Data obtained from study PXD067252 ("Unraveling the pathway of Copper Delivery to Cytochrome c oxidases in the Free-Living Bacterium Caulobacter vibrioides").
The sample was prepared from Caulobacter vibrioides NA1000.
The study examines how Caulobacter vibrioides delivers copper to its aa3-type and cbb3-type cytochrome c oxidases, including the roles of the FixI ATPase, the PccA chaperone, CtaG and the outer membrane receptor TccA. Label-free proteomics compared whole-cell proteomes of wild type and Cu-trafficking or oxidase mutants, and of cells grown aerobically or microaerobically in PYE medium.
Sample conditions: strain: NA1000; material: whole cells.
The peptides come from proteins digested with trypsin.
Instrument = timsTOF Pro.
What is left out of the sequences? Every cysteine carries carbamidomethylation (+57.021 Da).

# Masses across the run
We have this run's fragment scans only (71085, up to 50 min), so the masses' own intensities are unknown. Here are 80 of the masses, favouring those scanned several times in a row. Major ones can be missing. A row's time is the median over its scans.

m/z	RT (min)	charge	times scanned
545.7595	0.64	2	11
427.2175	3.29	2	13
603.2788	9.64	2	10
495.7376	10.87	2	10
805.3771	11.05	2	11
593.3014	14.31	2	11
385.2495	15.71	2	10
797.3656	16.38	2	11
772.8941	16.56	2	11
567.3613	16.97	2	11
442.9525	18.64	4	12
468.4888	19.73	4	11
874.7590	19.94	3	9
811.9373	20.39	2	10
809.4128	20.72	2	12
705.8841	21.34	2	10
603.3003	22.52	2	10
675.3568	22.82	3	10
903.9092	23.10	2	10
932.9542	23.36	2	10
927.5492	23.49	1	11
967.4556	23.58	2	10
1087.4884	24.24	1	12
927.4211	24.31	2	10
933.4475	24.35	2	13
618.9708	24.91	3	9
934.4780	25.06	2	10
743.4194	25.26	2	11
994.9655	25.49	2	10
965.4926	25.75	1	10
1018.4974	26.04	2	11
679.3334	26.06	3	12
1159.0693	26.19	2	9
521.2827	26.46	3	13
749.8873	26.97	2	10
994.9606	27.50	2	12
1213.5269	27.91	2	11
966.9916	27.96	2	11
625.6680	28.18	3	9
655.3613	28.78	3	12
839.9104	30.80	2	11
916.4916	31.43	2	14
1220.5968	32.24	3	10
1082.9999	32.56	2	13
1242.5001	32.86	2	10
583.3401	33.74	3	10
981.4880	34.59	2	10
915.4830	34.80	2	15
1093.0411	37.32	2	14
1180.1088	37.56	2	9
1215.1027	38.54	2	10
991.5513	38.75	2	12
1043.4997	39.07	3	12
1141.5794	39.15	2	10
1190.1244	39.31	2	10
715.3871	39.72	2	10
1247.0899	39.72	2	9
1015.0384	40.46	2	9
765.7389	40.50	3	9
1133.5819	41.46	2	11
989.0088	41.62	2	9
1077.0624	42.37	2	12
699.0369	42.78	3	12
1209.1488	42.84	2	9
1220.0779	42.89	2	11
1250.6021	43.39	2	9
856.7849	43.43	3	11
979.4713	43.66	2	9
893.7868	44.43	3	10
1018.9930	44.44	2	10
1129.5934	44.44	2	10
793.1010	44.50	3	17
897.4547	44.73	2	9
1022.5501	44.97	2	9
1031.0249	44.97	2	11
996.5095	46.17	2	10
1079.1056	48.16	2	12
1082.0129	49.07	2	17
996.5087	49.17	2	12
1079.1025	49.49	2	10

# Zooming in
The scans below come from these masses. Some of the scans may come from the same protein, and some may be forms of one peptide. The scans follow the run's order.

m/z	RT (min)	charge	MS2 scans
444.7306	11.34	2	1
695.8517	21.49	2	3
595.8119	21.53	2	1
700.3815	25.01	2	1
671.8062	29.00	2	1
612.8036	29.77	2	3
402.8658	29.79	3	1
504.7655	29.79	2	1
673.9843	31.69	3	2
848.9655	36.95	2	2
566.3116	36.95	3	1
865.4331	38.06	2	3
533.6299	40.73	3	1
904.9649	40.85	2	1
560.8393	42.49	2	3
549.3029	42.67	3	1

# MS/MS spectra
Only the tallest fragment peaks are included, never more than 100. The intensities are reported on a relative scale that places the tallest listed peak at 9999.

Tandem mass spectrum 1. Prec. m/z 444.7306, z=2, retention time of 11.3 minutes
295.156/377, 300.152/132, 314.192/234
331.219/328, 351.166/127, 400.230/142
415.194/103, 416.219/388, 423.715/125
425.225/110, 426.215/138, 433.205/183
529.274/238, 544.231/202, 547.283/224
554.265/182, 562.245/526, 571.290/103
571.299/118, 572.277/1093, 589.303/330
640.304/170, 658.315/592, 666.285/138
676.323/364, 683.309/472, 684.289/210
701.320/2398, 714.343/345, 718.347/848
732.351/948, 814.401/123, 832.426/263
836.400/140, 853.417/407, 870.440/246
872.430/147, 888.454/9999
Fragment ions:
295.16: y4(2+)
300.15: b3
314.19: y2-NH3
331.22: y2
351.17: y5-NH3(2+)
415.19: internal EER
416.22: y6(2+)
544.23: internal EEER
571.30: y4-H2O
572.28: y4-NH3
589.30: y4
701.32: y5-NH3
714.34: b6
718.35: y5
814.40: y6-NH3
888.45: precursor
First choice: GLEEERR
Est. probability: 0.99
Close rivals: nothing close

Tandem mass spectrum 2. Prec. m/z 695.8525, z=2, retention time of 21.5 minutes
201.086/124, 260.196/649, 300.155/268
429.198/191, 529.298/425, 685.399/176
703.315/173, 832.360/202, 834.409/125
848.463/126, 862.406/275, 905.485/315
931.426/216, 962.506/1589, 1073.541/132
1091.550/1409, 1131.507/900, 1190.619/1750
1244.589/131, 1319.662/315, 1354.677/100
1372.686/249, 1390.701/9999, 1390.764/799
Fragment ions:
201.09: b2
260.20: y2
300.16: b3
429.20: b4
529.30: y5
685.40: y6
834.41: a8
848.46: y7
862.41: b8
905.49: y8
962.51: y9
1073.54: y10-H2O
1091.55: y10
1131.51: b11
1190.62: y11
1244.59: b12
1319.66: y12
1390.70: precursor
First choice: AEVEGGYRPGDLK
Est. probability: 0.99
Close rivals: nothing close

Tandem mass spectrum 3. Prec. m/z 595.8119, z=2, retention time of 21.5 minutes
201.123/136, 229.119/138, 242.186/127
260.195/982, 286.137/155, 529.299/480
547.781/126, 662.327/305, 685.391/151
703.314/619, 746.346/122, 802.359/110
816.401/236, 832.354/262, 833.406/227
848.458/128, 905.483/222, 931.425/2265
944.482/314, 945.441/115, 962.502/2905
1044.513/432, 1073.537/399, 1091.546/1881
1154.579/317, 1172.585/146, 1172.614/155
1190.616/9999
Relative to scan 2, this peptide measures about 200.08 Da lighter. Recurring here: that scan's y2, y5, y6, y7, y8, y9 and y10. Shifted by that mass: that scan's b4 to 229.12 (b2 here), b8 to 662.33 (b6 here), b11 to 931.43 (b9 here), b12 to 1044.51 (b10 here).
Fragment ions:
201.12: a2
229.12: b2
242.19: y2-H2O
260.20: y2
286.14: b3
529.30: y5
662.33: b6
685.39: y6
816.40: b8
848.46: y7
905.48: y8
931.43: b9
944.48: y9-H2O
962.50: y9
1044.51: b10
1073.54: y10-H2O
1091.55: y10
1190.62: precursor
First choice: VEGGYRPGDLK
Est. probability: 0.99
Close rivals: nothing close

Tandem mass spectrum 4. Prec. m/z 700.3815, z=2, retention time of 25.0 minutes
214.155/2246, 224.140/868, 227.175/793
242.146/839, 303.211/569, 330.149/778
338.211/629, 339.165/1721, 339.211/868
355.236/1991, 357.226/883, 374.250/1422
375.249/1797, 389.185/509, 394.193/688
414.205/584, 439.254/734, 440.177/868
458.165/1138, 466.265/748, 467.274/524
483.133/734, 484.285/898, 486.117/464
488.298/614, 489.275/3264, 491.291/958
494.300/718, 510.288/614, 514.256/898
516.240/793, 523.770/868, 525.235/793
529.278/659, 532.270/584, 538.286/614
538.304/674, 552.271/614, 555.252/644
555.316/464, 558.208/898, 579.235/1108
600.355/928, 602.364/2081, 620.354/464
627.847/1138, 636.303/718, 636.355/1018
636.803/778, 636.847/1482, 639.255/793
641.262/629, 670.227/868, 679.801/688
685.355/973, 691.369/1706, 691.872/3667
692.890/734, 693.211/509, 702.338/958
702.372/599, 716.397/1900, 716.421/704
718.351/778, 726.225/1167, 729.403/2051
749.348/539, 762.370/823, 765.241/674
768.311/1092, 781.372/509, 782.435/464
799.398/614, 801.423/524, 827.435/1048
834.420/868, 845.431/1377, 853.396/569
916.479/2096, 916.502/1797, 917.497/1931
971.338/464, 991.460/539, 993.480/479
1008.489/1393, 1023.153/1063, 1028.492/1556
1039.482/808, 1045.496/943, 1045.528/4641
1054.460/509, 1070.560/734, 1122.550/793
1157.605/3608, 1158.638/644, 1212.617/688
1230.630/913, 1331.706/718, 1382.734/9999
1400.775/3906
Fragment ions:
214.16: a2
224.14: b2-H2O
242.15: b2
303.21: y2
338.21: b3-NH3
355.24: b3
357.23: y3-NH3
374.25: y3
466.27: b4-H2O
484.29: b4
489.28: y4
514.26: y9-H2O(2+)
538.29: b5-NH3
555.32: b5
602.36: y5
627.85: y11-NH3(2+)
636.36: y11(2+)
691.37: precursor-H2O(2+)
691.87: precursor-NH3(2+)
716.40: y6
781.37: b7-NH3
827.44: y7-H2O
845.43: y7
916.48: y8
1008.49: b9-H2O
1028.49: y9-NH3
1045.53: y9
First choice: QLIEAENIDAKR
Est. probability: 0.99
Close rivals: nothing close

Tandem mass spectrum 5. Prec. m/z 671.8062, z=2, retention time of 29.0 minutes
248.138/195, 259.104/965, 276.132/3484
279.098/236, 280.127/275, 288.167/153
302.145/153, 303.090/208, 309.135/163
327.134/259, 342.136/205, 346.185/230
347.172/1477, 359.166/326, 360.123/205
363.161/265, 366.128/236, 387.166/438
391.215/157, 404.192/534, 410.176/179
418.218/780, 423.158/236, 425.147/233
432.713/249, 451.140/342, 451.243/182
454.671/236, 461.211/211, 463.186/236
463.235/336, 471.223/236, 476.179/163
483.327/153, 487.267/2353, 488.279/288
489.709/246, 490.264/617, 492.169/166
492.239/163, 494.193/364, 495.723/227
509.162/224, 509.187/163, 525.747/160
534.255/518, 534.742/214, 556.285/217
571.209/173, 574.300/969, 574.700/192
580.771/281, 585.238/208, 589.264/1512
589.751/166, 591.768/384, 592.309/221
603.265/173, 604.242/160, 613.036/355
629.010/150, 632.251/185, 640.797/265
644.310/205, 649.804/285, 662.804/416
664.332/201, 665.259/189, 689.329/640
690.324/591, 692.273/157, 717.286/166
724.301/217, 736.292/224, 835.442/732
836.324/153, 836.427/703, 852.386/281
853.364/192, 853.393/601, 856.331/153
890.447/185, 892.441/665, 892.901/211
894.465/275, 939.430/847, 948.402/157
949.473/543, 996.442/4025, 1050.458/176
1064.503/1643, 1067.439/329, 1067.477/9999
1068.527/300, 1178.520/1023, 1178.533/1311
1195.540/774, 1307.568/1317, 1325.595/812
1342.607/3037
Fragment ions:
248.14: a2
259.10: b2-NH3
276.13: b2
279.10: internal YD
347.17: b3
366.13: internal SYD
387.17: b4-NH3
404.19: b4
461.21: y8-H2O(2+)
463.19: internal YDSP
487.27: y4
556.29: y5-H2O
574.30: y5
589.26: y11-H2O(2+)
589.75: y11-NH3(2+)
662.80: precursor-H2O(2+)
689.33: y6
852.39: y7
939.43: y8
996.44: y9
1050.46: y10-NH3
1067.48: y10
1178.52: y11-NH3
1195.54: y11
1342.61: precursor
First choice: FQAGSYDSPGWK
Est. probability: 0.99
Close rivals: nothing close

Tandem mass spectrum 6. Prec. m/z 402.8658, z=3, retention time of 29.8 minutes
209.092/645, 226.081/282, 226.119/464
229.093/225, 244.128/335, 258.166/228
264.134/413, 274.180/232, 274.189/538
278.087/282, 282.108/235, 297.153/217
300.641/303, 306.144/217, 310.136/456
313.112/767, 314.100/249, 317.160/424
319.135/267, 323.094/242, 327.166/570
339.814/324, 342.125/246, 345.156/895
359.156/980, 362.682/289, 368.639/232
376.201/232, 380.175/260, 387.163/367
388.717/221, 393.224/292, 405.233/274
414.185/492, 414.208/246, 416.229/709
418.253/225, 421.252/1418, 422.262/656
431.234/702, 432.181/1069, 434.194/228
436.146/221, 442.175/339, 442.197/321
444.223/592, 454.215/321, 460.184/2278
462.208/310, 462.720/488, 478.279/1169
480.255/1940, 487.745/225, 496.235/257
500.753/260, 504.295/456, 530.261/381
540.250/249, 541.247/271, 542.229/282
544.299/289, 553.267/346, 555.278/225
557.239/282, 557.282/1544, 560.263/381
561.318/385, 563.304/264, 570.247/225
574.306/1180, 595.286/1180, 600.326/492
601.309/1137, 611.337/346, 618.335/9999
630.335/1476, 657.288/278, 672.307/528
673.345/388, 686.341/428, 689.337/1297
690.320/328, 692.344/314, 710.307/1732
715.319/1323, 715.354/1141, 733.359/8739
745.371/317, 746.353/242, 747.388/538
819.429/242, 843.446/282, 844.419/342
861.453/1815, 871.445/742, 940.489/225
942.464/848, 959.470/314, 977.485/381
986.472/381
Fragment ions:
274.19: y2
327.17: b3-H2O
421.25: y3
442.20: b4-H2O
478.28: y4
544.30: y5-NH3
553.27: y9(2+)
561.32: y5
747.39: y6
844.42: y7-H2O
First choice: TDKDWT[-18.0106]GFVR
Est. probability: 0.35
Close rivals: nothing close

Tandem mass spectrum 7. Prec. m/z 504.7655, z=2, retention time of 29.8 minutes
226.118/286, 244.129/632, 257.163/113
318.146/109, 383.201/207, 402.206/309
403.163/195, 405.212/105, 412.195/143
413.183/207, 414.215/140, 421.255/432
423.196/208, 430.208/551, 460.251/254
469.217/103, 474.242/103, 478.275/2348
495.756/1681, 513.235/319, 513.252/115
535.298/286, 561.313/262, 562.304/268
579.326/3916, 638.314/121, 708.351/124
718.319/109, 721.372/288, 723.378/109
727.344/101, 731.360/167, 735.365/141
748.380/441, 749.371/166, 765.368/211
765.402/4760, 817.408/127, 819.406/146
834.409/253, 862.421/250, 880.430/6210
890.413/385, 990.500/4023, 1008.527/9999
Fragment ions:
226.12: b2-H2O
244.13: b2
257.16: y2-NH3
383.20: y6(2+)
403.16: internal DWT
405.21: internal TGFV
412.20: b3-H2O
413.18: b3-NH3
421.26: y3
430.21: b3
478.28: y4
495.76: precursor-H2O(2+)
561.31: y5-H2O
579.33: y5
718.32: b6-NH3
748.38: y6-NH3
765.40: y6
834.41: b7
862.42: y7-H2O
880.43: y7
1008.53: precursor
First choice: KDWTGFVR
Est. probability: 0.99
Close rivals: nothing close

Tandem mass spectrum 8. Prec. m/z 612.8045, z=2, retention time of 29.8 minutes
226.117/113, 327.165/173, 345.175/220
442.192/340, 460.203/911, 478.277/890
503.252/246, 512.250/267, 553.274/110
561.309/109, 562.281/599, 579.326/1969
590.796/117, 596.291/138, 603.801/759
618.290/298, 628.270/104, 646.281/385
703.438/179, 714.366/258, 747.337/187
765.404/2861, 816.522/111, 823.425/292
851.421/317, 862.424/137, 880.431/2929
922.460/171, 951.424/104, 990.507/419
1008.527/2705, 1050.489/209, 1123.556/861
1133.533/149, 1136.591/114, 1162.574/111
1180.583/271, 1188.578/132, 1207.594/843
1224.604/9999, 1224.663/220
Relative to scan 7, this peptide measures about 216.08 Da heavier. Recurring here: scan 7's y4, y5, y6 and y7. Moved by the same mass: scan 7's b2 to 460.20 (b4 here), b3 to 646.28 (b5 here), b7 to 1050.49 (b9 here).
Fragment ions:
327.17: b3-H2O
345.18: b3
442.19: b4-H2O
460.20: b4
478.28: y4
553.27: y9-H2O(2+)
561.31: y5-H2O
562.28: y9(2+)
579.33: y5
603.80: precursor-H2O(2+)
618.29: a5
628.27: b5-H2O
646.28: b5
747.34: b6
765.40: y6
862.42: y7-H2O
880.43: y7
951.42: b8
990.51: y8-H2O
1008.53: y8
1050.49: b9
1123.56: y9
1224.60: precursor
First choice: TDKDWTGFVR
Est. probability: 0.99
Close rivals: nothing close
Likely co-fragmented peptide: TIRPMDHATILESVKK (3+), giving y6 703.44, y7 816.52, b7 851.42, b8 922.46, b10 1136.59

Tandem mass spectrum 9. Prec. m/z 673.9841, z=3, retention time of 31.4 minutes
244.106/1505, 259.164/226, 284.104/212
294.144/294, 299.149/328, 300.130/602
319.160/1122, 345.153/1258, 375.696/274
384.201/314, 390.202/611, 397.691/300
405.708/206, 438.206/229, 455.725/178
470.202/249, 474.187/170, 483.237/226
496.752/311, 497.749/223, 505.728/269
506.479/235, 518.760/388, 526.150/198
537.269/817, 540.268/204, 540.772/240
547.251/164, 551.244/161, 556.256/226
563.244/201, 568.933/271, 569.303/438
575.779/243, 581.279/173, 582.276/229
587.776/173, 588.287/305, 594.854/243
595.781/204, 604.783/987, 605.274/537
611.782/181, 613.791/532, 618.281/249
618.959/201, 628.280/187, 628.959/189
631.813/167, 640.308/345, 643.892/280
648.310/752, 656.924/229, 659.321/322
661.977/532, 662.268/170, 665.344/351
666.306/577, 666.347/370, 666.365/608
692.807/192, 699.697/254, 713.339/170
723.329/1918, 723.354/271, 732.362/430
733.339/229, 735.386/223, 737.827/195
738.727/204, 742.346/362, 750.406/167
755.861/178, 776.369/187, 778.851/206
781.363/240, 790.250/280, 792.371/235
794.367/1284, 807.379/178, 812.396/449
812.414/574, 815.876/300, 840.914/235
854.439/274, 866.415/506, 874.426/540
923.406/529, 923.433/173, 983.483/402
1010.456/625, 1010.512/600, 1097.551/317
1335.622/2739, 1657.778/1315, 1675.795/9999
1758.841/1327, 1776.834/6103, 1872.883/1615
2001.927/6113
Fragment ions:
244.11: b2
319.16: y3
345.15: b3
390.20: y4
397.69: y8(2+)
496.75: b9-H2O(2+)
505.73: y10(2+)
537.27: y5
540.27: b10-H2O(2+)
540.77: b10-H2O(2+) M+1
547.25: y11-H2O(2+)
556.26: y11(2+)
595.78: y12-H2O(2+)
604.78: y12(2+)
605.27: b11-NH3(2+)
613.79: b11(2+)
640.31: b12-H2O(2+)
648.31: y6-H2O
666.31: y6
713.34: b6
723.33: y7
723.35: y14-H2O(2+)
732.36: y14(2+)
733.34: b14-H2O(2+)
742.35: b14(2+)
776.37: y8-H2O
781.36: y15-NH3(2+)
794.37: y8
807.38: b15-NH3(2+)
812.40: b7
815.88: b15(2+)
923.41: y9
1010.46: y10
1010.51: b9
1097.55: b10
1657.78: y16-H2O
1675.80: y16
1758.84: y17-H2O
1776.83: y17
First choice: GWTPDRVPTSEAGEFAN[+0.9840]GK
Est. probability: 0.95
Close rivals: nothing close

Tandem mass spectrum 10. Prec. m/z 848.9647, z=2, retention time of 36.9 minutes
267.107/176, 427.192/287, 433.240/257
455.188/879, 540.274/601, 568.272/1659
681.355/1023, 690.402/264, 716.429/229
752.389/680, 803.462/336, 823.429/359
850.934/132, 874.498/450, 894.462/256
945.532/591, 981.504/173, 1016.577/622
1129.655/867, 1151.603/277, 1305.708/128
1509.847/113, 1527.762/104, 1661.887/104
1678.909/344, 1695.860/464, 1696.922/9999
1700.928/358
Fragment ions:
267.11: internal EH
427.19: a4
433.24: y4
455.19: b4
540.27: a5
568.27: b5
681.36: b6
690.40: y14(2+)
716.43: y7
752.39: b7
803.46: y8
823.43: b8
874.50: y9
894.46: b9
945.53: y10
981.50: b10
1016.58: y11
1129.66: y12
1151.60: b12
1696.92: precursor
First choice: STEHILAAASGLITANK
Est. probability: 0.99
Close rivals: nothing close

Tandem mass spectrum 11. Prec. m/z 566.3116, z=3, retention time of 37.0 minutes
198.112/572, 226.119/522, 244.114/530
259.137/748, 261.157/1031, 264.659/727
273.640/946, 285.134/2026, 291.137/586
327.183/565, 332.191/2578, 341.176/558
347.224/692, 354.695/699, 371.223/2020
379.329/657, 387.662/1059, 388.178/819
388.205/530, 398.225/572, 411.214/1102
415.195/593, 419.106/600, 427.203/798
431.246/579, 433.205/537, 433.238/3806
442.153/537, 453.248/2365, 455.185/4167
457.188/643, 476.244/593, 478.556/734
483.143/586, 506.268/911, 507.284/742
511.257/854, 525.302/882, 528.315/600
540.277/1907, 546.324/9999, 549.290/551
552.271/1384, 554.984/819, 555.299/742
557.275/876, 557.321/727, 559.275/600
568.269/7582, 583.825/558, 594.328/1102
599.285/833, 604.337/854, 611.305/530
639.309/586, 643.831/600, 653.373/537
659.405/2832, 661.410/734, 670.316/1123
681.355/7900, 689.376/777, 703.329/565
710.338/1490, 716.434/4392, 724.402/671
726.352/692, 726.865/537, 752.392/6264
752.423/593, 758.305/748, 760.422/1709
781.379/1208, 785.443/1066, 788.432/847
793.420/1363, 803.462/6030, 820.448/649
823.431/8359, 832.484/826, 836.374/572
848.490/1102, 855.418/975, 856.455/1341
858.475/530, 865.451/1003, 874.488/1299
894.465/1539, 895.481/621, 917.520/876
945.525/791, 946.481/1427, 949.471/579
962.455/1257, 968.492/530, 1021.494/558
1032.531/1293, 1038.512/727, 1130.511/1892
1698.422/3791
Same neutral mass as scan 10, at another charge and at about the same time. The peaks in common include that scan's b7, b8, b9, y4, y7, y8, y9 and y10.
Fragment ions:
261.16: y2
264.66: y5-H2O(2+)
332.19: y3
341.18: b6(2+)
433.24: y4
455.19: b4
528.32: y5-H2O
540.28: a5
546.32: y5
568.27: b5
659.41: y6
681.36: b6
716.43: y7
752.39: b7
785.44: y8-H2O
803.46: y8
823.43: b8
874.49: y9
894.47: b9
945.53: y10
1038.51: b11
First choice: STEHILAAASGLITANK
Est. probability: 0.99
Close rivals: nothing close

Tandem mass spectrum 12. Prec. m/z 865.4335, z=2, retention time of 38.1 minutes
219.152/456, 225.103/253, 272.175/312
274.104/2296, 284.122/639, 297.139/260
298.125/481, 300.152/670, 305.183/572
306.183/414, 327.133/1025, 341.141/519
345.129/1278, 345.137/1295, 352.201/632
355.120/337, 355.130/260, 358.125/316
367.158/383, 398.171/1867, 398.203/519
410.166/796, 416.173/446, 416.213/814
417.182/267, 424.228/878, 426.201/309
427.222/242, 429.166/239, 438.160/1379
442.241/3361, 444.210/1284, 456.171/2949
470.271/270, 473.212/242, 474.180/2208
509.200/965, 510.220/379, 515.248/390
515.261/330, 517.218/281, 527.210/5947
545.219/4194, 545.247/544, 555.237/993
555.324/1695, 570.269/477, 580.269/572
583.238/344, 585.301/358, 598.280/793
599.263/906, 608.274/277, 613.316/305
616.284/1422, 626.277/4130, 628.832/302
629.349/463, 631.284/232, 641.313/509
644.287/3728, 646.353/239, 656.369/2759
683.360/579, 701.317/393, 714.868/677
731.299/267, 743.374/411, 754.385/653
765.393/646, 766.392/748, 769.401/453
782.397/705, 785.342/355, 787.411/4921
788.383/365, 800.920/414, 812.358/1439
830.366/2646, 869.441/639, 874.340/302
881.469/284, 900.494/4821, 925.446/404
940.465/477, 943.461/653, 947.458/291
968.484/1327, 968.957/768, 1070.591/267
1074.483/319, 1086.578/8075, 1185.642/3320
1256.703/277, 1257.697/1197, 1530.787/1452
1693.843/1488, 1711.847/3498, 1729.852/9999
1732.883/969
Fragment ions:
274.10: internal TGD
284.12: b3-H2O
305.18: y3
341.14: b4-H2O
345.14: internal ATGD
424.23: y4-H2O
442.24: y4
456.17: b5-H2O
474.18: b5
527.21: b6-H2O
545.22: b6
555.32: y5
626.28: b7-H2O
644.29: b7
656.37: y6
714.87: y13(2+)
765.39: y14(2+)
769.40: y7-H2O
787.41: y7
800.92: y15(2+)
812.36: b8-H2O
830.37: b8
900.49: y8
925.45: b9-H2O
943.46: b9
1074.48: b10
1086.58: y9
1185.64: y10
1729.85: precursor
First choice: EATGDAVWIMTLHSAK
Est. probability: 0.99
Close rivals: nothing close

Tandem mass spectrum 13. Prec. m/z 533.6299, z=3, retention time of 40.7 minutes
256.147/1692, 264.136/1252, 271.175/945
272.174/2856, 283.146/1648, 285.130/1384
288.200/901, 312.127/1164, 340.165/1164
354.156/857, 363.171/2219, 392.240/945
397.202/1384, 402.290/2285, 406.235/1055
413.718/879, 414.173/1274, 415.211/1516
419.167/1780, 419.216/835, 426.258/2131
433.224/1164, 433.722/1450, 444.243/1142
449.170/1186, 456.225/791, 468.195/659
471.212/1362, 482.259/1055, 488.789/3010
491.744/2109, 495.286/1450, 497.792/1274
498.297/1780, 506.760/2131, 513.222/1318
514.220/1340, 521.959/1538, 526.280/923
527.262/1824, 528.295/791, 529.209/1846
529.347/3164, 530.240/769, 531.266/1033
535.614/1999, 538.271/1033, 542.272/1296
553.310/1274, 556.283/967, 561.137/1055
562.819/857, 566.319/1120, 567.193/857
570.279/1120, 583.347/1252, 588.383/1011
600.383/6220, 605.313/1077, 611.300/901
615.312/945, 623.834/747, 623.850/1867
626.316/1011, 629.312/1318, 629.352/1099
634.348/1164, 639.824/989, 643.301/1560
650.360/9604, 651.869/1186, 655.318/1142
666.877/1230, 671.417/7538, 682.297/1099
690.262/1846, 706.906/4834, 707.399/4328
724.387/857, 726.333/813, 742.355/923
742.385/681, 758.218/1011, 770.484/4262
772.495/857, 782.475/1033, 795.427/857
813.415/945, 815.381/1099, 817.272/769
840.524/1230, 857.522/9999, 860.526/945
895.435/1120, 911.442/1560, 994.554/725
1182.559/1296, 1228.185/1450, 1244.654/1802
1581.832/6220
Fragment ions:
271.18: y2-NH3
272.17: a2
288.20: y2
415.21: b7(2+)
488.79: y9-H2O(2+)
497.79: y9(2+)
529.35: y4
562.82: y10-NH3(2+)
583.35: y5-NH3
600.38: y5
605.31: b5
650.36: y12(2+)
671.42: y6
706.91: y13(2+)
742.36: b6
770.48: y7
857.52: y8
First choice: WLGTFHSVAAQILR
Est. probability: 0.99
Close rivals: nothing close

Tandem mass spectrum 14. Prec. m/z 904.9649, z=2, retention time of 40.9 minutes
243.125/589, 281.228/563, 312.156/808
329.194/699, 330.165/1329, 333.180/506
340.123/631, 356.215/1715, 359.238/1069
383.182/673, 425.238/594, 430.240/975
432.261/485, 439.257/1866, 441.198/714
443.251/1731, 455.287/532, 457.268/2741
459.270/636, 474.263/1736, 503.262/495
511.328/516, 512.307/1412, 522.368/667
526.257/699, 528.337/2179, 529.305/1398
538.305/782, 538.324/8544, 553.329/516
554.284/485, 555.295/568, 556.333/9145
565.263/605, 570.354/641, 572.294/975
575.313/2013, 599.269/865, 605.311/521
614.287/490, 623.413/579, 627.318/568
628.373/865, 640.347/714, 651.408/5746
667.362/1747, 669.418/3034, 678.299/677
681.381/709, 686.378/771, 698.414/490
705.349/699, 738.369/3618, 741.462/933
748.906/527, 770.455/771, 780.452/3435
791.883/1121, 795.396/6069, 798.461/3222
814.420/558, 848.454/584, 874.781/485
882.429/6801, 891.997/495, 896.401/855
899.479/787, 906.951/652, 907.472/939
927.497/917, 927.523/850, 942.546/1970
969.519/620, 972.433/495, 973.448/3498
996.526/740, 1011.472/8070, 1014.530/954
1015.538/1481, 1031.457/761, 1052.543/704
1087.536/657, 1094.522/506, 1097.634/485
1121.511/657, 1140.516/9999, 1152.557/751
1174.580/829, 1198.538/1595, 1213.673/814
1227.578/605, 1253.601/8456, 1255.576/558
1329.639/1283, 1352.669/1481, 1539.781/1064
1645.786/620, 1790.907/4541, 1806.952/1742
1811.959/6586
Fragment ions:
312.16: internal ETV-H2O
330.17: internal ETV
356.22: b3
359.24: y3
439.26: b4-H2O
443.25: internal LETV
457.27: b4
474.26: y4
528.34: a5
538.32: b5-H2O
556.33: b5
575.31: y5
651.41: b6-H2O
669.42: b6
738.37: y6
780.45: b7-H2O
791.88: y14(2+)
795.40: y7
798.46: b7
882.43: y8
927.50: b8
996.53: b9-H2O
1011.47: y9
1014.53: b9
1140.52: y10
1253.60: y11
1352.67: y12
First choice: LLETVLEESGYTDALR
Est. probability: 0.99
Close rivals: nothing close

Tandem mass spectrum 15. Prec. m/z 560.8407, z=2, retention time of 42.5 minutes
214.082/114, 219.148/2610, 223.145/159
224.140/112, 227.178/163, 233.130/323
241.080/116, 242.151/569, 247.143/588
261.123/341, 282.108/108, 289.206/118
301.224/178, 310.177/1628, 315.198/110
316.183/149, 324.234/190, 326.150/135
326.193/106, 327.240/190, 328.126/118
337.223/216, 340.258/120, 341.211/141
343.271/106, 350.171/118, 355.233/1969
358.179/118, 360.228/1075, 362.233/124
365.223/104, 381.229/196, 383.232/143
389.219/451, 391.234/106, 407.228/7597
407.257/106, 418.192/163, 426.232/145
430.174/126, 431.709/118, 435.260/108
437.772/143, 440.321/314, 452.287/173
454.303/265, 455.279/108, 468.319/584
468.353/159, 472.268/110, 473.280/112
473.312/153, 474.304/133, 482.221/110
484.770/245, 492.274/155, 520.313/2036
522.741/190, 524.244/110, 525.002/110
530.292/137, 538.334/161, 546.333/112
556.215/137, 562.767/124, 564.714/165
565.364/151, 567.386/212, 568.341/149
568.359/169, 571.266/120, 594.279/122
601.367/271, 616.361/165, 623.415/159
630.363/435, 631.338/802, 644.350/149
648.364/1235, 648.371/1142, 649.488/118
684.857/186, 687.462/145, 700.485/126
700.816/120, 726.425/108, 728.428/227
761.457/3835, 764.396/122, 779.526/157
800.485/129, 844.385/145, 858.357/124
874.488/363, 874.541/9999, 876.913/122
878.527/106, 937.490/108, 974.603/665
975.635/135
Fragment ions:
219.15: a2
227.18: internal LL
233.13: internal PY-CO
242.15: internal LQ
247.14: b2
261.12: internal PY
310.18: y2
355.23: internal LLQ
360.23: b3
381.23: y6(2+)
389.22: y3-H2O
407.23: y3
437.77: y7(2+)
452.29: internal LQIP
454.30: internal VLLQ
468.32: internal LLQI
473.31: b4
520.31: y4
601.37: b5
631.34: y5-NH3
648.37: y5
761.46: y6
874.54: y7
First choice: FVLLQIPYK
Est. probability: 0.99
Close rivals: nothing close

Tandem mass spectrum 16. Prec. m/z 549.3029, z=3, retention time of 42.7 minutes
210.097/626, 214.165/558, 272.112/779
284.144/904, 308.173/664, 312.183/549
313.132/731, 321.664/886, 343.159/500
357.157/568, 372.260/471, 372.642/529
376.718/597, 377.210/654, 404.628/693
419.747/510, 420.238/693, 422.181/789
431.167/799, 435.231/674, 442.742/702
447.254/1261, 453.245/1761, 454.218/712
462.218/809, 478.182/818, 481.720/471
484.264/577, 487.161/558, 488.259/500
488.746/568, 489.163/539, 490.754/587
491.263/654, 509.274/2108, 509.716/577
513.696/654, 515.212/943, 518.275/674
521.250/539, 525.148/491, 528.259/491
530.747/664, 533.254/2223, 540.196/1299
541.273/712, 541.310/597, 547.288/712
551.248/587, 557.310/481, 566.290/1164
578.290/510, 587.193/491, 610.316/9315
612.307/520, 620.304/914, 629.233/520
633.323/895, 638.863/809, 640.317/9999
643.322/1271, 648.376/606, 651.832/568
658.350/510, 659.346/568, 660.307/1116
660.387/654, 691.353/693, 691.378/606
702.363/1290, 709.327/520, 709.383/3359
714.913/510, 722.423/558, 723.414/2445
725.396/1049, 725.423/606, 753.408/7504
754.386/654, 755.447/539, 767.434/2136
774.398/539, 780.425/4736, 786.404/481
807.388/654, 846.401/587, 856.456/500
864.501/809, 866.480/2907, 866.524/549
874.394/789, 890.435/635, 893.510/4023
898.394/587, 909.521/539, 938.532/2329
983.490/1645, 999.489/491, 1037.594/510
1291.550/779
Fragment ions:
308.17: b3-NH3
377.21: b6(2+)
447.25: y8(2+)
491.26: y4-H2O
509.27: y4
610.32: y5
640.32: b5
691.38: y6-H2O
709.38: y6
753.41: b6
780.43: y7
866.48: b7
893.51: y8
First choice: ARPWEILAVTFTNK
Est. probability: 0.90
Close rivals: nothing close

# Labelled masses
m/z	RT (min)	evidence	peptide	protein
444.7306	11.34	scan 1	GLEEERR	uvrD
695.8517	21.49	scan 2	AEVEGGYRPGDLK	Outer membrane protein (A0A0H3CCM9)
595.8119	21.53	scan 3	VEGGYRPGDLK	Outer membrane protein (A0A0H3CCM9)
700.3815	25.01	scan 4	QLIEAENIDAKR	uvrD
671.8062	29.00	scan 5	FQAGSYDSPGWK	uvrD
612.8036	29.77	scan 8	TDKDWTGFVR	Outer membrane protein (A0A0H3CCM9)
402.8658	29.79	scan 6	TDKDWT[-18.0106]GFVR (only a guess)	Outer membrane protein (A0A0H3CCM9), if the peptide is right
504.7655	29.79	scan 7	KDWTGFVR	Outer membrane protein (A0A0H3CCM9)
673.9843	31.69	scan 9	GWTPDRVPTSEAGEFAN[+0.9840]GK	uvrD
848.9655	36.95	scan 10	STEHILAAASGLITANK	uvrD
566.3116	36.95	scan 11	STEHILAAASGLITANK	uvrD
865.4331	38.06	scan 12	EATGDAVWIMTLHSAK	uvrD
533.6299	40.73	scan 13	WLGTFHSVAAQILR	uvrD
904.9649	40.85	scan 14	LLETVLEESGYTDALR	uvrD
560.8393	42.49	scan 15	FVLLQIPYK	uvrD
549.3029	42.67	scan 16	ARPWEILAVTFTNK	uvrD

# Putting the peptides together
- Scans 1, 4, 5, 9, 10, 11, 12, 13, 14, 15 and 16: 10 peptides of DNA 3'-5' helicase (uvrD, A0A0H3C7U0). These scans cover residues 85-98, 120-133, 159-170, 187-205, 321-337, 403-411, 516-531, 574-589, 619-625 and 700-711 of its 805 residues.
- Scans 2, 3, 7 and 8: 4 peptides of Outer membrane protein (CCNA_03609, A0A0H3CCM9). These scans cover residues 61-70 and 81-93 of its 401 residues. Scan 6 may belong here too.